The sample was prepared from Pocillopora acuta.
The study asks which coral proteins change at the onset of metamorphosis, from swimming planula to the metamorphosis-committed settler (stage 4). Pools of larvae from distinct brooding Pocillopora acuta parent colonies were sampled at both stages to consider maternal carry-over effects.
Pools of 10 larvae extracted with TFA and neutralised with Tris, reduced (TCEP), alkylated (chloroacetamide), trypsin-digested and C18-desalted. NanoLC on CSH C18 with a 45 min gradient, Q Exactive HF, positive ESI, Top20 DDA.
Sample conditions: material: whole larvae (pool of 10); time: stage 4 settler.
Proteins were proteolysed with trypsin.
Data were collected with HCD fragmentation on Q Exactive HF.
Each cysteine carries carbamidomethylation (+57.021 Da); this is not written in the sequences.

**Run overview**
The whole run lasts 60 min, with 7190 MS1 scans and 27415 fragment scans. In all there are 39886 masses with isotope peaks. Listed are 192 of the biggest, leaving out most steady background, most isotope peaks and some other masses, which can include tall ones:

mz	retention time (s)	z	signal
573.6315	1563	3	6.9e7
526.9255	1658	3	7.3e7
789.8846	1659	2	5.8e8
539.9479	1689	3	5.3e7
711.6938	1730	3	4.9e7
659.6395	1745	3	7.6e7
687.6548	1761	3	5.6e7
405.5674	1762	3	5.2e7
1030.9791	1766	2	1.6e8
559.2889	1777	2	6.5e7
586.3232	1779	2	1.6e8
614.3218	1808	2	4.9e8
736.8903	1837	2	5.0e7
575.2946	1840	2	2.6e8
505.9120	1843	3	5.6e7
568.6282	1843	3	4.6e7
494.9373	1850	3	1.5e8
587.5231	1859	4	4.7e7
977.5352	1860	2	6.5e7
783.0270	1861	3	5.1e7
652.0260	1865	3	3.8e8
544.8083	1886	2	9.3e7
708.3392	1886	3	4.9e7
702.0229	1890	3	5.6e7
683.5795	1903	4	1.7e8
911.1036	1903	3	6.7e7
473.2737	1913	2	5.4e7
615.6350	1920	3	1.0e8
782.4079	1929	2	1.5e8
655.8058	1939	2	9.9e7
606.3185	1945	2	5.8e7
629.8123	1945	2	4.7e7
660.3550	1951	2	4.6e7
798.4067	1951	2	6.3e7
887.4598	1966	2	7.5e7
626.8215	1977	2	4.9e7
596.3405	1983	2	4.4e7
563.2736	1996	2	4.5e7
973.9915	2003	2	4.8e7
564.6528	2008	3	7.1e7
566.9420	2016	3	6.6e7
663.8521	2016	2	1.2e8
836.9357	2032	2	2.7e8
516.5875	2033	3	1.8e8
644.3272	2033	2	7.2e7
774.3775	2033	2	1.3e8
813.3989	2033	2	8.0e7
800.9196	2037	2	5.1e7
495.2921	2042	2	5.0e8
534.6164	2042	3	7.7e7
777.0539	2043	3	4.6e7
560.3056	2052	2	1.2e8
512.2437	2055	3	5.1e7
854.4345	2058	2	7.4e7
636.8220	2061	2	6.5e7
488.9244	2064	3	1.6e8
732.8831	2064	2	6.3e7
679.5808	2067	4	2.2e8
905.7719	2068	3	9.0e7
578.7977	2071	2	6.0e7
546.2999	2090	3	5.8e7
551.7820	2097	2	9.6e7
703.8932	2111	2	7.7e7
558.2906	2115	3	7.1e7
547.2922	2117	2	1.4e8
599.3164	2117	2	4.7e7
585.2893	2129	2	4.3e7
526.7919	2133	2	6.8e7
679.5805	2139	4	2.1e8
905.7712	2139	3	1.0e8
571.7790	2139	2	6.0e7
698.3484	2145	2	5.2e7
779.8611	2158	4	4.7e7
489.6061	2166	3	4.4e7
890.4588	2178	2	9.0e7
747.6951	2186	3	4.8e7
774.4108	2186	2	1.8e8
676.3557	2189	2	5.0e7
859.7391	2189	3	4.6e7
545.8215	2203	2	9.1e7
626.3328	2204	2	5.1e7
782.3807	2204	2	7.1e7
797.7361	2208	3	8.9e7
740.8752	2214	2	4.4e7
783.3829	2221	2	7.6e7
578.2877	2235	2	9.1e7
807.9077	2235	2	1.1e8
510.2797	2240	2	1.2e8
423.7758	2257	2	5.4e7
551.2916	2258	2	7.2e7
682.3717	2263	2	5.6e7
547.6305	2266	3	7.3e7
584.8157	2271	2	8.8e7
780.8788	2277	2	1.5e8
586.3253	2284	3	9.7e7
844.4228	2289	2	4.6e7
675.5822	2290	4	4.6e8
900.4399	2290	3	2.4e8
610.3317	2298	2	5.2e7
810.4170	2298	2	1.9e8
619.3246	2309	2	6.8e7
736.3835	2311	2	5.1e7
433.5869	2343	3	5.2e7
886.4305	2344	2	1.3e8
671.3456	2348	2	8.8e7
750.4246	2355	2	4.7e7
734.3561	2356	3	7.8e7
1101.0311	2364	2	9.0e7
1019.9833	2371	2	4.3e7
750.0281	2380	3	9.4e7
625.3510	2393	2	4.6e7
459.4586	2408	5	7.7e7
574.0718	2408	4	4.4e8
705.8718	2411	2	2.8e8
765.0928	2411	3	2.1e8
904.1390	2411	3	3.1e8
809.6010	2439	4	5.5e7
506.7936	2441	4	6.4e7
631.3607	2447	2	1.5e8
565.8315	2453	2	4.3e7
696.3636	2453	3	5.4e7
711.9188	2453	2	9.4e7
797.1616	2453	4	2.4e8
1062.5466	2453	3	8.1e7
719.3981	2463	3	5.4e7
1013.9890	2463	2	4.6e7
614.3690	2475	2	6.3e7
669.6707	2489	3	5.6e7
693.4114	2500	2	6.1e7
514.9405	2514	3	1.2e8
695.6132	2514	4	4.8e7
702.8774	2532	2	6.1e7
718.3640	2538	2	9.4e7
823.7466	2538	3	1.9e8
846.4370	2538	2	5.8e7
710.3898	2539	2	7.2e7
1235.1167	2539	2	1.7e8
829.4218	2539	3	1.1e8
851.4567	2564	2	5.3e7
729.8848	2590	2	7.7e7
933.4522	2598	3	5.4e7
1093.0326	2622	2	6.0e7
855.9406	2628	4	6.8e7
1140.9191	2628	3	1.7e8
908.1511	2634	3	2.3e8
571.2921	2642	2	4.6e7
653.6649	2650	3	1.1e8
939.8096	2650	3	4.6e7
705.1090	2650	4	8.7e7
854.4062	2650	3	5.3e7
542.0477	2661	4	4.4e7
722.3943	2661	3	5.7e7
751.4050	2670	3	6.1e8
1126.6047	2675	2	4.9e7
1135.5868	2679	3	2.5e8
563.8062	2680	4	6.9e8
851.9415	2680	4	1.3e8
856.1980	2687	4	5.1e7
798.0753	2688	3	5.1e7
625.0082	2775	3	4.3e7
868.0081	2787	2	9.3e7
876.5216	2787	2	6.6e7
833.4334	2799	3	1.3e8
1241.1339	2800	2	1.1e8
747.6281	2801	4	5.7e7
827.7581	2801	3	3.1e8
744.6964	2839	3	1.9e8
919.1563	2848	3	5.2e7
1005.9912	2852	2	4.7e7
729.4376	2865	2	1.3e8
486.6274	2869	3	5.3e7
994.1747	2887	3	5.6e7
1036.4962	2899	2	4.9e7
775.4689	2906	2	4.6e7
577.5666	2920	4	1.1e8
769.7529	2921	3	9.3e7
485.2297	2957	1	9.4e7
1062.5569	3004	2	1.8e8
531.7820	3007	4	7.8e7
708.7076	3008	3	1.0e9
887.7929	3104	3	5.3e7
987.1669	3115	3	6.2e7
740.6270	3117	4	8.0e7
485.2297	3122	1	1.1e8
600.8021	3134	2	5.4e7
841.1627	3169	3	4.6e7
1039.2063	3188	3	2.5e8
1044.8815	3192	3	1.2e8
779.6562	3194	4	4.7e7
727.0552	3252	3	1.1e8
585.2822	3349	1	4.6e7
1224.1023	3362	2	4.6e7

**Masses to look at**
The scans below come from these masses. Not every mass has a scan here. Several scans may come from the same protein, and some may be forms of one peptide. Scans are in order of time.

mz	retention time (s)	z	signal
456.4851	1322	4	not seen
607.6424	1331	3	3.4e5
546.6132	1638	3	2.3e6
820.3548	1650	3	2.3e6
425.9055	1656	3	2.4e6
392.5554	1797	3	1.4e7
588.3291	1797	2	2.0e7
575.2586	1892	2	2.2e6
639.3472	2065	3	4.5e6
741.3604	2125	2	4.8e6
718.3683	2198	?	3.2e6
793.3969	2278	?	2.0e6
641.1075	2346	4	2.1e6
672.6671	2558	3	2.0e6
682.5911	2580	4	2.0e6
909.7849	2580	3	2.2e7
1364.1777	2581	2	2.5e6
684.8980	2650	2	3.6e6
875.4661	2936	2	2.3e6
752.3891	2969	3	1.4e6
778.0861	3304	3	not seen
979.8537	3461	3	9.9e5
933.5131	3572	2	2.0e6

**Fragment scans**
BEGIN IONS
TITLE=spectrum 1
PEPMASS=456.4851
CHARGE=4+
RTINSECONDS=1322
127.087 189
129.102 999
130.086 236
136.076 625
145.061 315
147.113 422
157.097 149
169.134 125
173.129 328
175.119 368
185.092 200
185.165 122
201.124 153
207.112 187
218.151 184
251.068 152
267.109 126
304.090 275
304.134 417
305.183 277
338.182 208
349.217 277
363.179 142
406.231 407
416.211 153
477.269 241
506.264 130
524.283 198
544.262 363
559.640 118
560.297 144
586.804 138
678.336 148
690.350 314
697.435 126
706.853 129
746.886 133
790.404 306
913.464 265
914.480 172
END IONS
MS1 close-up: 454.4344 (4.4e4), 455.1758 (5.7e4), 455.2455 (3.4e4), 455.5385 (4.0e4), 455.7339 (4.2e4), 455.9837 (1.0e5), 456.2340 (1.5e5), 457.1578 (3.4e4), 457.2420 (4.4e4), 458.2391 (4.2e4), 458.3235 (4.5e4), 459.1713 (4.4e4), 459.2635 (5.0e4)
Labelled peaks: 147.113 [y1 +K], 218.151 [y2 +A], 305.183 [y3 +S], 406.231 [y4 +T], 477.269 [y5 +A], 913.464 [y9], 338.182 [y10 3+ +V], 690.350 [y13 2+ +TEH], 746.886 [y14 2+ +L], 790.404 [y15 2+ +S], 145.061 [b2 +SG], 129.102 [y1-H2O], 130.086 [y1-NH3], 201.124 [y2-NH3]
Matches:
#1 SGPSLTEHVHADLATSAK isolated at M+2 (99%)

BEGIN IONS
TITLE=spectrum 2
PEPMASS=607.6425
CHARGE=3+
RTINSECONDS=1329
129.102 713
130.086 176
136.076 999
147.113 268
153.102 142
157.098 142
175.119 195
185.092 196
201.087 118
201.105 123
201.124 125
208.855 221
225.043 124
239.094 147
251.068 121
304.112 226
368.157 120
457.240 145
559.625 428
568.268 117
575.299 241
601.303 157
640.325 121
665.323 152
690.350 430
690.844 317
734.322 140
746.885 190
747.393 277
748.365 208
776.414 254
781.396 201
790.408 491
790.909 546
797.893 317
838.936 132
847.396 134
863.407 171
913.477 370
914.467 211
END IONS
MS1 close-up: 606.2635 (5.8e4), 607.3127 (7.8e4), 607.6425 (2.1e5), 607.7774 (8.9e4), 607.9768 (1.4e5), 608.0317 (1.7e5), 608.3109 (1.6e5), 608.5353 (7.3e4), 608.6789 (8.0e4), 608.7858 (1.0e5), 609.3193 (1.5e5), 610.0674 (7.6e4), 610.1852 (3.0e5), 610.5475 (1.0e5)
Labelled peaks: 147.113 [y1 +K], 776.414 [y8], 913.477 [y9 +H], 457.240 [y9 2+], 575.299 [y11 2+ +HV], 690.350 [y13 2+ +TE], 746.885 [y14 2+ +L], 790.408 [y15 2+ +S], 838.936 [y16 2+ +P], 559.625 [y16 3+], 129.102 [y1-H2O], 130.086 [y1-NH3], 201.124 [y2-NH3], 781.396 [y15-H2O 2+], 368.157 [internal-TEH], 665.323 [internal-PSLTEH], 747.393 [y14 2+ 13C], 790.909 [y15 2+ 13C]
Matches:
#1 SGPSLTEHVHADLATSAK (90%)

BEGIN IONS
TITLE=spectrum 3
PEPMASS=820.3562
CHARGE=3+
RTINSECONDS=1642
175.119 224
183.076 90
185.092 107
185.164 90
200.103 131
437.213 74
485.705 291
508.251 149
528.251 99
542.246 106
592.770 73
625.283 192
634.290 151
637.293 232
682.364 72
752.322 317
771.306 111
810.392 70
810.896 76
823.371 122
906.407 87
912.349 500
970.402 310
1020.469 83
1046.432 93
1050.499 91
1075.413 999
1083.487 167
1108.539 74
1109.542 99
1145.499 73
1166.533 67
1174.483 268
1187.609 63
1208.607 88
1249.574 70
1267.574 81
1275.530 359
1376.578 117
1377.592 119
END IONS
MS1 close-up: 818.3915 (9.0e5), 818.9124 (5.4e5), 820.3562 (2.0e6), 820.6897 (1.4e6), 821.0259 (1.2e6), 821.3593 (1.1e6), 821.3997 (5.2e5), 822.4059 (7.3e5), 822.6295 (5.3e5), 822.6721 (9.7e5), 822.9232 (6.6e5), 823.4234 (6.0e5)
Labelled peaks: 175.119 [y1 +R], 437.213 [y3 +FD], 508.251 [y4 +A], 637.293 [y5 +E], 912.349 [y7 +CD], 1075.413 [y8 +Y], 1174.483 [y9 +V], 1275.530 [y10 +T], 1376.578 [y11 +T], 200.103 [b2 +AQ], 823.371 [b8], 970.402 [b9 +M[Oxidation]], 485.705 [b9 2+], 1083.487 [b10 +I], 542.246 [b10 2+], 592.770 [b11 2+ +T], 183.076 [b2-NH3], 906.407 [b9-CH4SO], 1166.533 [b11-H2O], 1267.574 [b12-H2O], 634.290 [b12-H2O 2+], 1377.592 [y11 13C]
Matches:
#1 AQSAQHEAM[Oxidation]ITTVYCDEAFDR (99%)

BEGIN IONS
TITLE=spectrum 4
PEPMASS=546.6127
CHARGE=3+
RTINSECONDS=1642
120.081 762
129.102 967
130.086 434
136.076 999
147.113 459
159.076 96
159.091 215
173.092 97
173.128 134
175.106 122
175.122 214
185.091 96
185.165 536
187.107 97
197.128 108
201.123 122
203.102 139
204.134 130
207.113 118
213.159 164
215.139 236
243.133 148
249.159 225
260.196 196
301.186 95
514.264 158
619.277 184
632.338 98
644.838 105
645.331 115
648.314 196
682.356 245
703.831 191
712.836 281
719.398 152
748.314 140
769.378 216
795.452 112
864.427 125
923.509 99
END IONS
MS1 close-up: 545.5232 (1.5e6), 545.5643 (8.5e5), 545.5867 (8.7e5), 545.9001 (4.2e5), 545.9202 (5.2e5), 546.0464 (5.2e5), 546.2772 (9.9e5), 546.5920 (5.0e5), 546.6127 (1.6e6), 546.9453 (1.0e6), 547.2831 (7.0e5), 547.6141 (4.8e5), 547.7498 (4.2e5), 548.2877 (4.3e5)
Labelled peaks: 175.122 [y1 +R], 682.356 [y5], 795.452 [y6 +L], 923.509 [y7 +Q], 644.838 [y10 2+ +TTY], 203.102 [b2 +TT], 185.091 [b2-H2O], 175.106 [a2], 120.081 [immonium F], 136.076 [immonium Y]
Matches:
#1 TTFTTYQLHQLER (95%)

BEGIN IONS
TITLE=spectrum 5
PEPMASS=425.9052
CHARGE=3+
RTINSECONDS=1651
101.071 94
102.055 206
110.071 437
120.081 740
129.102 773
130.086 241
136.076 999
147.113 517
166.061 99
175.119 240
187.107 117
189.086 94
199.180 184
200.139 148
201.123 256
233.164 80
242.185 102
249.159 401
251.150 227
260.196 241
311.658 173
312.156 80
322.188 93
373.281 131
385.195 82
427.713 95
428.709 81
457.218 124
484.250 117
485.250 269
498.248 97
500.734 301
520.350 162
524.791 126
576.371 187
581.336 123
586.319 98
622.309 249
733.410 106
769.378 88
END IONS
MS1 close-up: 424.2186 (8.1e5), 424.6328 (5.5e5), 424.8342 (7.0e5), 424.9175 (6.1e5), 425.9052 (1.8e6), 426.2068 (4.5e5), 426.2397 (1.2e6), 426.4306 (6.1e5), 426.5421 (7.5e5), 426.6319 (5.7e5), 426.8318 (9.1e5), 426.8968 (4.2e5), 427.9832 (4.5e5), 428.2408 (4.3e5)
Labelled peaks: 147.113 [y1 +K], 260.196 [y2 +L], 373.281 [y3 +L], 520.350 [y4 +F], 524.791 [y8 2+], 581.336 [y9 2+ +I], 129.102 [y1-H2O], 130.086 [y1-NH3], 242.185 [y2-H2O], 200.139 [a2], 101.071 [immonium Q], 102.055 [immonium E], 120.081 [immonium F]
Matches:
#1 NIRDEQFLLK (98%)

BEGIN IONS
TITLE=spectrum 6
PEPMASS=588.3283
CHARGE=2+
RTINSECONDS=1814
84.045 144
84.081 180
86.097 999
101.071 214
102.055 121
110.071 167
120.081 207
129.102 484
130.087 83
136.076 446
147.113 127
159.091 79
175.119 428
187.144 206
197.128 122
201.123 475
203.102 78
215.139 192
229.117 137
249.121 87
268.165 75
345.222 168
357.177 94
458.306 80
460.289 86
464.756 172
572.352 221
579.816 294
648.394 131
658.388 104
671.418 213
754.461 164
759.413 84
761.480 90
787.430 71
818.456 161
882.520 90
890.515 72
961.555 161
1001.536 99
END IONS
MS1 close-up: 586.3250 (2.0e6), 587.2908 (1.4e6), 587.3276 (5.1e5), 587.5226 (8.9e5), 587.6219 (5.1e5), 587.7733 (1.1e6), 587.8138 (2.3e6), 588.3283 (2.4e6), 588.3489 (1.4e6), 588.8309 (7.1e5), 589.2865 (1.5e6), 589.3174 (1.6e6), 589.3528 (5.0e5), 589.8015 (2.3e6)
Labelled peaks: 175.119 [y1 +R], 759.413 [b5], 1001.536 [b7 +EI], 579.816 [precursor-NH3 2+], 84.045 [immonium E-H2O], 86.097 [immonium L/I], 102.055 [immonium E], 159.091 [immonium W]
Matches:
#1 RM[Oxidation]IWREIR (90%)
Another precursor seems to contribute: DLQM[Oxidation]VNIGLR (2+), giving 229.117 [b2], 345.222 [y3], 357.177 [b3], 458.306 [y4], 572.352 [y5], 671.418 [y6], 818.456 [y7]

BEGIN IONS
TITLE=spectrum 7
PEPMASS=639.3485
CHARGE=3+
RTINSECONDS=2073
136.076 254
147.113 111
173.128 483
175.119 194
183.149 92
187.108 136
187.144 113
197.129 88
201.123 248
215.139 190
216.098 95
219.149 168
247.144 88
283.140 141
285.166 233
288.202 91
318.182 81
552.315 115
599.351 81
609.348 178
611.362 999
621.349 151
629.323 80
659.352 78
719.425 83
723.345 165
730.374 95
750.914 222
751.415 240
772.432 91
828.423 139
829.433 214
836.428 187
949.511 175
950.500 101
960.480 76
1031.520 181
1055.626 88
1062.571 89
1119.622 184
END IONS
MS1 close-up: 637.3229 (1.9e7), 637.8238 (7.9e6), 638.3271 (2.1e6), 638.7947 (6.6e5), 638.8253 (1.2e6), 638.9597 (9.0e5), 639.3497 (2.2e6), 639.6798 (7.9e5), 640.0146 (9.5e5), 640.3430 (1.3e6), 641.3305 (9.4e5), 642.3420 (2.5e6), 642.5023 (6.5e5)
Labelled peaks: 175.119 [y1 +R], 723.345 [y6], 836.428 [y7 +L], 949.511 [y8 +I], 1119.622 [y10 +GL], 750.914 [y14 2+], 201.123 [b2 +SL], 772.432 [y7-CH4SO], 1055.626 [y10-CH4SO], 950.500 [b10-NH3], 173.128 [a2], 283.140 [internal-NPA], 552.315 [internal-PANVGL], 751.415 [y14 2+ 13C]
Matches:
#1 SLTNPANVGLILSEGM[Oxidation]KR (90%)

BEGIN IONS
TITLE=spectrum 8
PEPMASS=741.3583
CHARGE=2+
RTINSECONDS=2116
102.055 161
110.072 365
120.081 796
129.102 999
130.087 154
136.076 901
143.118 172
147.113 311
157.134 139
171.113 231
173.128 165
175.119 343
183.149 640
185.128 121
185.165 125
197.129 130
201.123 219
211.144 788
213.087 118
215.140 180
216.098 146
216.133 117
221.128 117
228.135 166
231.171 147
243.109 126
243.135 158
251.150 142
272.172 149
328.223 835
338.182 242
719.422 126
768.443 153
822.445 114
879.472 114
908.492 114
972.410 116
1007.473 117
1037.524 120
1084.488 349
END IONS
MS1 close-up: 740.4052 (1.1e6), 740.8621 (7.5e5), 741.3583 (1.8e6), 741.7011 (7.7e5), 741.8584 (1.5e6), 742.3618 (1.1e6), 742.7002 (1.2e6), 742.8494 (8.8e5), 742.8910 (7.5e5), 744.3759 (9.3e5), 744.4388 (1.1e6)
Labelled peaks: 175.119 [y1 +R], 338.182 [y2 +Y], 1084.488 [y8], 171.113 [b2 +AV], 143.118 [a2], 120.081 [immonium F], 136.076 [immonium Y]
Matches:
#1 AVLNPFCQVDYR (65%)
#2 anything else (35%)

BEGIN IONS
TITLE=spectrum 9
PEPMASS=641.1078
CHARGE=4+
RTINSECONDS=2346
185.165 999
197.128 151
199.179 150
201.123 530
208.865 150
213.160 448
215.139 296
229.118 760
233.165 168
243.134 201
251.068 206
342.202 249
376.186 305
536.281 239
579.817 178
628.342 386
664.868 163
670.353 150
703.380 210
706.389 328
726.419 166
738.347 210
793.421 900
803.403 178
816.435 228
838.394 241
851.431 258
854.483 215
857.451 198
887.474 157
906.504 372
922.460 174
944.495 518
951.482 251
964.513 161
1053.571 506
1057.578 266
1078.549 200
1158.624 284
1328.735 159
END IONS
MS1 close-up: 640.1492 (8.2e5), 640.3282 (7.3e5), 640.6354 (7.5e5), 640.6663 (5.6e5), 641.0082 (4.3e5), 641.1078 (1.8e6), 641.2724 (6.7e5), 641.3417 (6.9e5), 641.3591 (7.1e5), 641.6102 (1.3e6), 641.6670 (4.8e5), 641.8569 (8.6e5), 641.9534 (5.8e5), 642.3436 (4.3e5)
Labelled peaks: 816.435 [y7], 887.474 [y8 +A], 944.495 [y9 +G], 1057.578 [y10 +L], 1158.624 [y11 +T], 579.817 [y11 2+], 1328.735 [y13 +GI], 664.868 [y13 2+], 213.160 [b2 +LV], 342.202 [b3 +E], 185.165 [a2]
Matches:
#1 LVEIVGSHDLAVGITLGAHQSIGFK (90%)

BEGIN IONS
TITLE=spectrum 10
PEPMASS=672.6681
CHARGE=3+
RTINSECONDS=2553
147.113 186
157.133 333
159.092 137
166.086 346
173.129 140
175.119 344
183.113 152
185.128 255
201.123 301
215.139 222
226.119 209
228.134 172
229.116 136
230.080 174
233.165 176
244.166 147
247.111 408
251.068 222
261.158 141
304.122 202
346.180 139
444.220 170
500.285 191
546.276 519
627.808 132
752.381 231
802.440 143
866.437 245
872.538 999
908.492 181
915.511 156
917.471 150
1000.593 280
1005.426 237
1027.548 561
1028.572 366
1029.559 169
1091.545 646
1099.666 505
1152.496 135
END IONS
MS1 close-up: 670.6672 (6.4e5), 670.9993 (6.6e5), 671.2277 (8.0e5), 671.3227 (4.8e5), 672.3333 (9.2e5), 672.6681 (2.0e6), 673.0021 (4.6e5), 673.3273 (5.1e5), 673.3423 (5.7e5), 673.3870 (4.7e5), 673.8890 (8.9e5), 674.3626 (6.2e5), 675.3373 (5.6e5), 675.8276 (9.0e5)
Labelled peaks: 175.119 [y1 +R], 866.437 [y6], 1091.545 [y8 +PQ], 546.276 [y8 2+], 627.808 [y9 2+ +Y], 185.128 [b2 +LA], 802.440 [y6-CH4SO], 1027.548 [y8-CH4SO], 157.133 [a2]
Matches:
#1 LADNFSLYPQFM[Oxidation]FHLR isolated at M+1 (85%)
#2 anything else (15%)

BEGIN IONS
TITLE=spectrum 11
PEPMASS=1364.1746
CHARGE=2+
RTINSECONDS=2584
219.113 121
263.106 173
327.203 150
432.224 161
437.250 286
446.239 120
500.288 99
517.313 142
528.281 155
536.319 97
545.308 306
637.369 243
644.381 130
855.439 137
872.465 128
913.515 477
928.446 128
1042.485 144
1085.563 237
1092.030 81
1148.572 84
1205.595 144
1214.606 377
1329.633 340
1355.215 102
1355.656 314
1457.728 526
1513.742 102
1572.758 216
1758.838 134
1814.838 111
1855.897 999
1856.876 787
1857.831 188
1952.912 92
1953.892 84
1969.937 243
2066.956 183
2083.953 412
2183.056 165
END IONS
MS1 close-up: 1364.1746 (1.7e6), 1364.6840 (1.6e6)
Labelled peaks: 437.250 [y3 +YVR], 536.319 [y4 +V], 637.369 [y5 +T], 913.515 [y7 +YI], 1085.563 [y9 +GD], 1214.606 [y10 +E], 1329.633 [y11 +D], 1457.728 [y12 +K], 1572.758 [y13 +D], 1758.838 [y14 +W], 1855.897 [y15 +P], 928.446 [y15 2+], 1969.937 [y16 +N], 2083.953 [y17 +N], 1042.485 [y17 2+], 2183.056 [y18 +V], 1092.030 [y18 2+], 1148.572 [y19 2+ +L], 1205.595 [y20 2+ +N], 219.113 [b2 +FA], 432.224 [b4 +VN], 545.308 [b5 +L], 644.381 [b6 +V], 872.465 [b8 +NN], 1513.742 [b13], 1814.838 [b16 +EGD], 1952.912 [y16-NH3], 2066.956 [y17-NH3], 528.281 [b5-NH3], 855.439 [b8-NH3], 517.313 [a5], 1355.656 [precursor-NH3 2+], 327.203 [internal-VNL]
Matches:
#1 FAVNLVNNPWDKDEGDYITVYVR (99%)

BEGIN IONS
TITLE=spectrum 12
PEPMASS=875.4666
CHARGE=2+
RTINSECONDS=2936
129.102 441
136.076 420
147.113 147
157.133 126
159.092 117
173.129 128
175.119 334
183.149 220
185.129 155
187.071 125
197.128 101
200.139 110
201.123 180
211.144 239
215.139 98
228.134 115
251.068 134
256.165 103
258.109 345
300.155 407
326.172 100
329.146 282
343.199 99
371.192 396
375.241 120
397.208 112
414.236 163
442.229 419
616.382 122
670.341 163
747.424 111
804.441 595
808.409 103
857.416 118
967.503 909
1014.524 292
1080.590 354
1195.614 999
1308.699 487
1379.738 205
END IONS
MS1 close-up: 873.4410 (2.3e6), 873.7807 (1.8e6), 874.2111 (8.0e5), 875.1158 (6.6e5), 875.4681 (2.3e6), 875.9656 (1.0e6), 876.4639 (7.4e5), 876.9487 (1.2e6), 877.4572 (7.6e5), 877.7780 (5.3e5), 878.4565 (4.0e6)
Labelled peaks: 175.119 [y1 +R], 616.382 [y6], 747.424 [y7 +M], 804.441 [y8 +G], 967.503 [y9 +Y], 1080.590 [y10 +I], 1195.614 [y11 +D], 1308.699 [y12 +I], 1379.738 [y13 +A], 185.129 [b2 +LA], 300.155 [b3 +D], 371.192 [b4 +A], 442.229 [b5 +A], 670.341 [b7 +ID], 157.133 [a2], 343.199 [a4], 414.236 [a5], 173.129 [internal-LS-CO], 187.071 [internal-AD], 201.123 [internal-LS], 256.165 [internal-AAI], 258.109 [internal-ADA], 329.146 [internal-ADAA], 136.076 [immonium Y]
Matches:
#1 LADAAIDIYGMAAVLSR (99%)

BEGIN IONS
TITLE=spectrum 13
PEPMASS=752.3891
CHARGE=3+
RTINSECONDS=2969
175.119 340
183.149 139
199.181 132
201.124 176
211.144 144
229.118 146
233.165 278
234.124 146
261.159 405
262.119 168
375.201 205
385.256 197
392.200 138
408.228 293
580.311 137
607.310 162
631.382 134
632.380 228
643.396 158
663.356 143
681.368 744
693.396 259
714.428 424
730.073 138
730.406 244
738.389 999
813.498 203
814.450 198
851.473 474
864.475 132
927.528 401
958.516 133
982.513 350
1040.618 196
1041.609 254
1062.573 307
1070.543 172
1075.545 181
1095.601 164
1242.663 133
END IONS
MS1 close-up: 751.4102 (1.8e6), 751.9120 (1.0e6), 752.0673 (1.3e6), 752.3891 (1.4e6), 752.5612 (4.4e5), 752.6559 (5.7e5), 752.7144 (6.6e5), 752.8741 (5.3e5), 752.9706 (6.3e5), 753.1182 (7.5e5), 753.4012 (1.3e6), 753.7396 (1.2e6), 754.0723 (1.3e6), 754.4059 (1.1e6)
Labelled peaks: 175.119 [y1 +R], 580.311 [y4 +EIY], 693.396 [y5 +L], 1070.543 [b10-H2O], 199.181 [a2]
Matches:
#1 LINVVGFSEEDADGILEIYR isolated at M+3 (60%)
#2 anything else (40%)

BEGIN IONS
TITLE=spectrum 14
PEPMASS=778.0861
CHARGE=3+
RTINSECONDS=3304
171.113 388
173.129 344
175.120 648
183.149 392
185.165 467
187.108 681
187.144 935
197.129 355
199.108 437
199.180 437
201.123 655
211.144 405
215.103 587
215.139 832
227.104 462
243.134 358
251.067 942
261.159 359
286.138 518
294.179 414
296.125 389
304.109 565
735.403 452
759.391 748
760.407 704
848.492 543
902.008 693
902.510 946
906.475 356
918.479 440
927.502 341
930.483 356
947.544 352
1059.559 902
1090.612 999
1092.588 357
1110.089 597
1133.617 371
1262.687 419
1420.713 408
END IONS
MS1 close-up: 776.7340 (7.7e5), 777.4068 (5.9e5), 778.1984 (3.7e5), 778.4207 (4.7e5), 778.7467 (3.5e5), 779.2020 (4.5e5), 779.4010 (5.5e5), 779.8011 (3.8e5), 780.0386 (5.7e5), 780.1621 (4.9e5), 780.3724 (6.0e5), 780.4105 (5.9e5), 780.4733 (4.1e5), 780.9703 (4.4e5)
Labelled peaks: 294.179 [y2 +FK], 735.403 [y7], 848.492 [y8 +I], 947.544 [y9 +V], 1133.617 [y10 +W], 1262.687 [y11 +E], 902.008 [y16 2+], 1059.559 [y19 2+ +GEE], 1110.089 [y20 2+ +T], 215.139 [b2 +IT], 197.129 [b2-H2O], 187.144 [a2], 902.510 [y16 2+ 13C]
Matches:
#1 ITGEEPTTLKEWVIEVAAAFK (90%)

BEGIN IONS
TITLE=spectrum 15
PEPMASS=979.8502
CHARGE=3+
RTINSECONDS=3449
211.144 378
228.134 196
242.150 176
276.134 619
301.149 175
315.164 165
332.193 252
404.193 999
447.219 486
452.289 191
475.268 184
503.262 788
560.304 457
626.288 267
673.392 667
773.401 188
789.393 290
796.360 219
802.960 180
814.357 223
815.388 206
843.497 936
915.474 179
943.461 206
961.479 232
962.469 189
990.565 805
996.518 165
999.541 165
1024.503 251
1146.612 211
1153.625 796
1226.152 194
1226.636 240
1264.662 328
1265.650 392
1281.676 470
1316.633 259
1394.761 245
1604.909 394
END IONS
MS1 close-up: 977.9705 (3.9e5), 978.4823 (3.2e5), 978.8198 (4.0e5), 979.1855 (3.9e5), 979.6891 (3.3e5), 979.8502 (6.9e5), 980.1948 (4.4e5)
Labelled peaks: 961.479 [y17 2+], 1226.636 [y22 2+], 242.150 [b2 +QL], 915.474 [y8-NH3]
Matches:
#1 QLELFAKAINCPFTLGLSLVECARGK isolated at M+2 (45%)
#2 anything else (55%)

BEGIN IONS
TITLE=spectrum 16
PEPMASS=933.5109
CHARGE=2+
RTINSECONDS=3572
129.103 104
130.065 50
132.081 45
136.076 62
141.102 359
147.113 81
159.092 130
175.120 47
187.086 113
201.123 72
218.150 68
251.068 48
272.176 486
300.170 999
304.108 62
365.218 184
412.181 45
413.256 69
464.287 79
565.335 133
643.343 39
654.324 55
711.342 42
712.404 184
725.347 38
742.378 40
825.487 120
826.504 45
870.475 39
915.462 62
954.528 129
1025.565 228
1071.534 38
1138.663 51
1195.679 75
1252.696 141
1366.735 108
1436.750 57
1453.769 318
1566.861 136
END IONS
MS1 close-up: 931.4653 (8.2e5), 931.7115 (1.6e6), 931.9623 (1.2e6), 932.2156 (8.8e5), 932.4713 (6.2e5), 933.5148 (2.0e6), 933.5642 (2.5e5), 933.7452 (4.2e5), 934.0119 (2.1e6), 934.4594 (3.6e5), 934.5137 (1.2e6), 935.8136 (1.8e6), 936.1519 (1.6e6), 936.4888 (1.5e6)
Labelled peaks: 147.113 [y1 +K], 218.150 [y2 +A], 365.218 [y3 +F], 464.287 [y4 +V], 565.335 [y5 +T], 712.404 [y6 +F], 825.487 [y7 +I], 954.528 [y8 +E], 1025.565 [y9 +A], 1195.679 [y11 +GL], 1252.696 [y12 +G], 1366.735 [y13 +N], 1453.769 [y14 +S], 1566.861 [y15 +I], 300.170 [b2 +IW], 413.256 [b3 +I], 129.103 [y1-H2O], 201.123 [y2-NH3], 1436.750 [y14-NH3], 654.324 [b6-NH3], 711.342 [b7-NH3], 272.176 [a2], 159.092 [immonium W]
Matches:
#1 IWISNGGLAEIFTVFAK (99%)

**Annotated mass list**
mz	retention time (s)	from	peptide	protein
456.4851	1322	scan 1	SGPSLTEHVHADLATSAK isolated at M+2	Very long-chain specific acyl-CoA dehydrogenase, mitochondrial (A0A3M6T6K4)
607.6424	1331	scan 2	SGPSLTEHVHADLATSAK	Very long-chain specific acyl-CoA dehydrogenase, mitochondrial (A0A3M6T6K4)
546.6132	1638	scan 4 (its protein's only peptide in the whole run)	TTFTTYQLHQLER	Homeobox domain-containing protein (A0A3M6UEP4) (rests on one peptide)
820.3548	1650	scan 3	AQSAQHEAM[Oxidation]ITTVYCDEAFDR	Very long-chain specific acyl-CoA dehydrogenase, mitochondrial (A0A3M6T6K4)
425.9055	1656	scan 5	NIRDEQFLLK	Very long-chain specific acyl-CoA dehydrogenase, mitochondrial (A0A3M6T6K4)
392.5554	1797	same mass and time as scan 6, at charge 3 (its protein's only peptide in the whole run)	RM[Oxidation]IWREIR	Uncharacterized protein (A0A3M6UG18) (rests on one peptide)
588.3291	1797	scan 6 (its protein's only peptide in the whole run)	RM[Oxidation]IWREIR	Uncharacterized protein (A0A3M6UG18) (rests on one peptide)
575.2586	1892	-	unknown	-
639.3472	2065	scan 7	SLTNPANVGLILSEGM[Oxidation]KR	Very long-chain specific acyl-CoA dehydrogenase, mitochondrial (A0A3M6T6K4)
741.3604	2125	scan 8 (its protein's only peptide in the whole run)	AVLNPFCQVDYR (uncertain)	Protein transport protein SEC23 (A0A3M6U474), if the peptide is right (rests on one peptide)
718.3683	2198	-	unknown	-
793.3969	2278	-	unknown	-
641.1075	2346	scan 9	LVEIVGSHDLAVGITLGAHQSIGFK	Very long-chain specific acyl-CoA dehydrogenase, mitochondrial (A0A3M6T6K4)
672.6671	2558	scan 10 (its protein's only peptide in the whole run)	LADNFSLYPQFM[Oxidation]FHLR isolated at M+1	Protein transport protein SEC23 (A0A3M6U474) (rests on one peptide)
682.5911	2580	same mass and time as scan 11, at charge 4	FAVNLVNNPWDKDEGDYITVYVR	PKD/REJ-like domain-containing protein (A0A3M6T5J2)
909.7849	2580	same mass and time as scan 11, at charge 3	FAVNLVNNPWDKDEGDYITVYVR	PKD/REJ-like domain-containing protein (A0A3M6T5J2)
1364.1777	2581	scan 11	FAVNLVNNPWDKDEGDYITVYVR	PKD/REJ-like domain-containing protein (A0A3M6T5J2)
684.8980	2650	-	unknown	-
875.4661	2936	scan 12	LADAAIDIYGMAAVLSR	Very long-chain specific acyl-CoA dehydrogenase, mitochondrial (A0A3M6T6K4)
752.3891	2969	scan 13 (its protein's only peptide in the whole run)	LINVVGFSEEDADGILEIYR isolated at M+3 (uncertain)	NmrA-like family domain-containing protein 1 (A0A3M6U645), if the peptide is right (rests on one peptide)
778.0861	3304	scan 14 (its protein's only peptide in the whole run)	ITGEEPTTLKEWVIEVAAAFK	NmrA-like family domain-containing protein 1 (A0A3M6U645) (rests on one peptide)
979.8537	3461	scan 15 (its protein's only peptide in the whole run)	QLELFAKAINCPFTLGLSLVECARGK isolated at M+2 (only a guess)	Carboxylesterase type B domain-containing protein (A0A3M6V235), if the peptide is right (rests on one peptide)
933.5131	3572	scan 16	IWISNGGLAEIFTVFAK	Very long-chain specific acyl-CoA dehydrogenase, mitochondrial (A0A3M6T6K4)

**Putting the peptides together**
- Scans 1, 2, 3, 5, 7, 9, 12 and 16: 7 peptides of Very long-chain specific acyl-CoA dehydrogenase, mitochondrial (pdam_00000914, A0A3M6T6K4, Pocillopora damicornis). These scans cover residues 145-169, 230-246, 472-489, 498-515, 538-547, 549-565 and 574-594 of its 635 residues.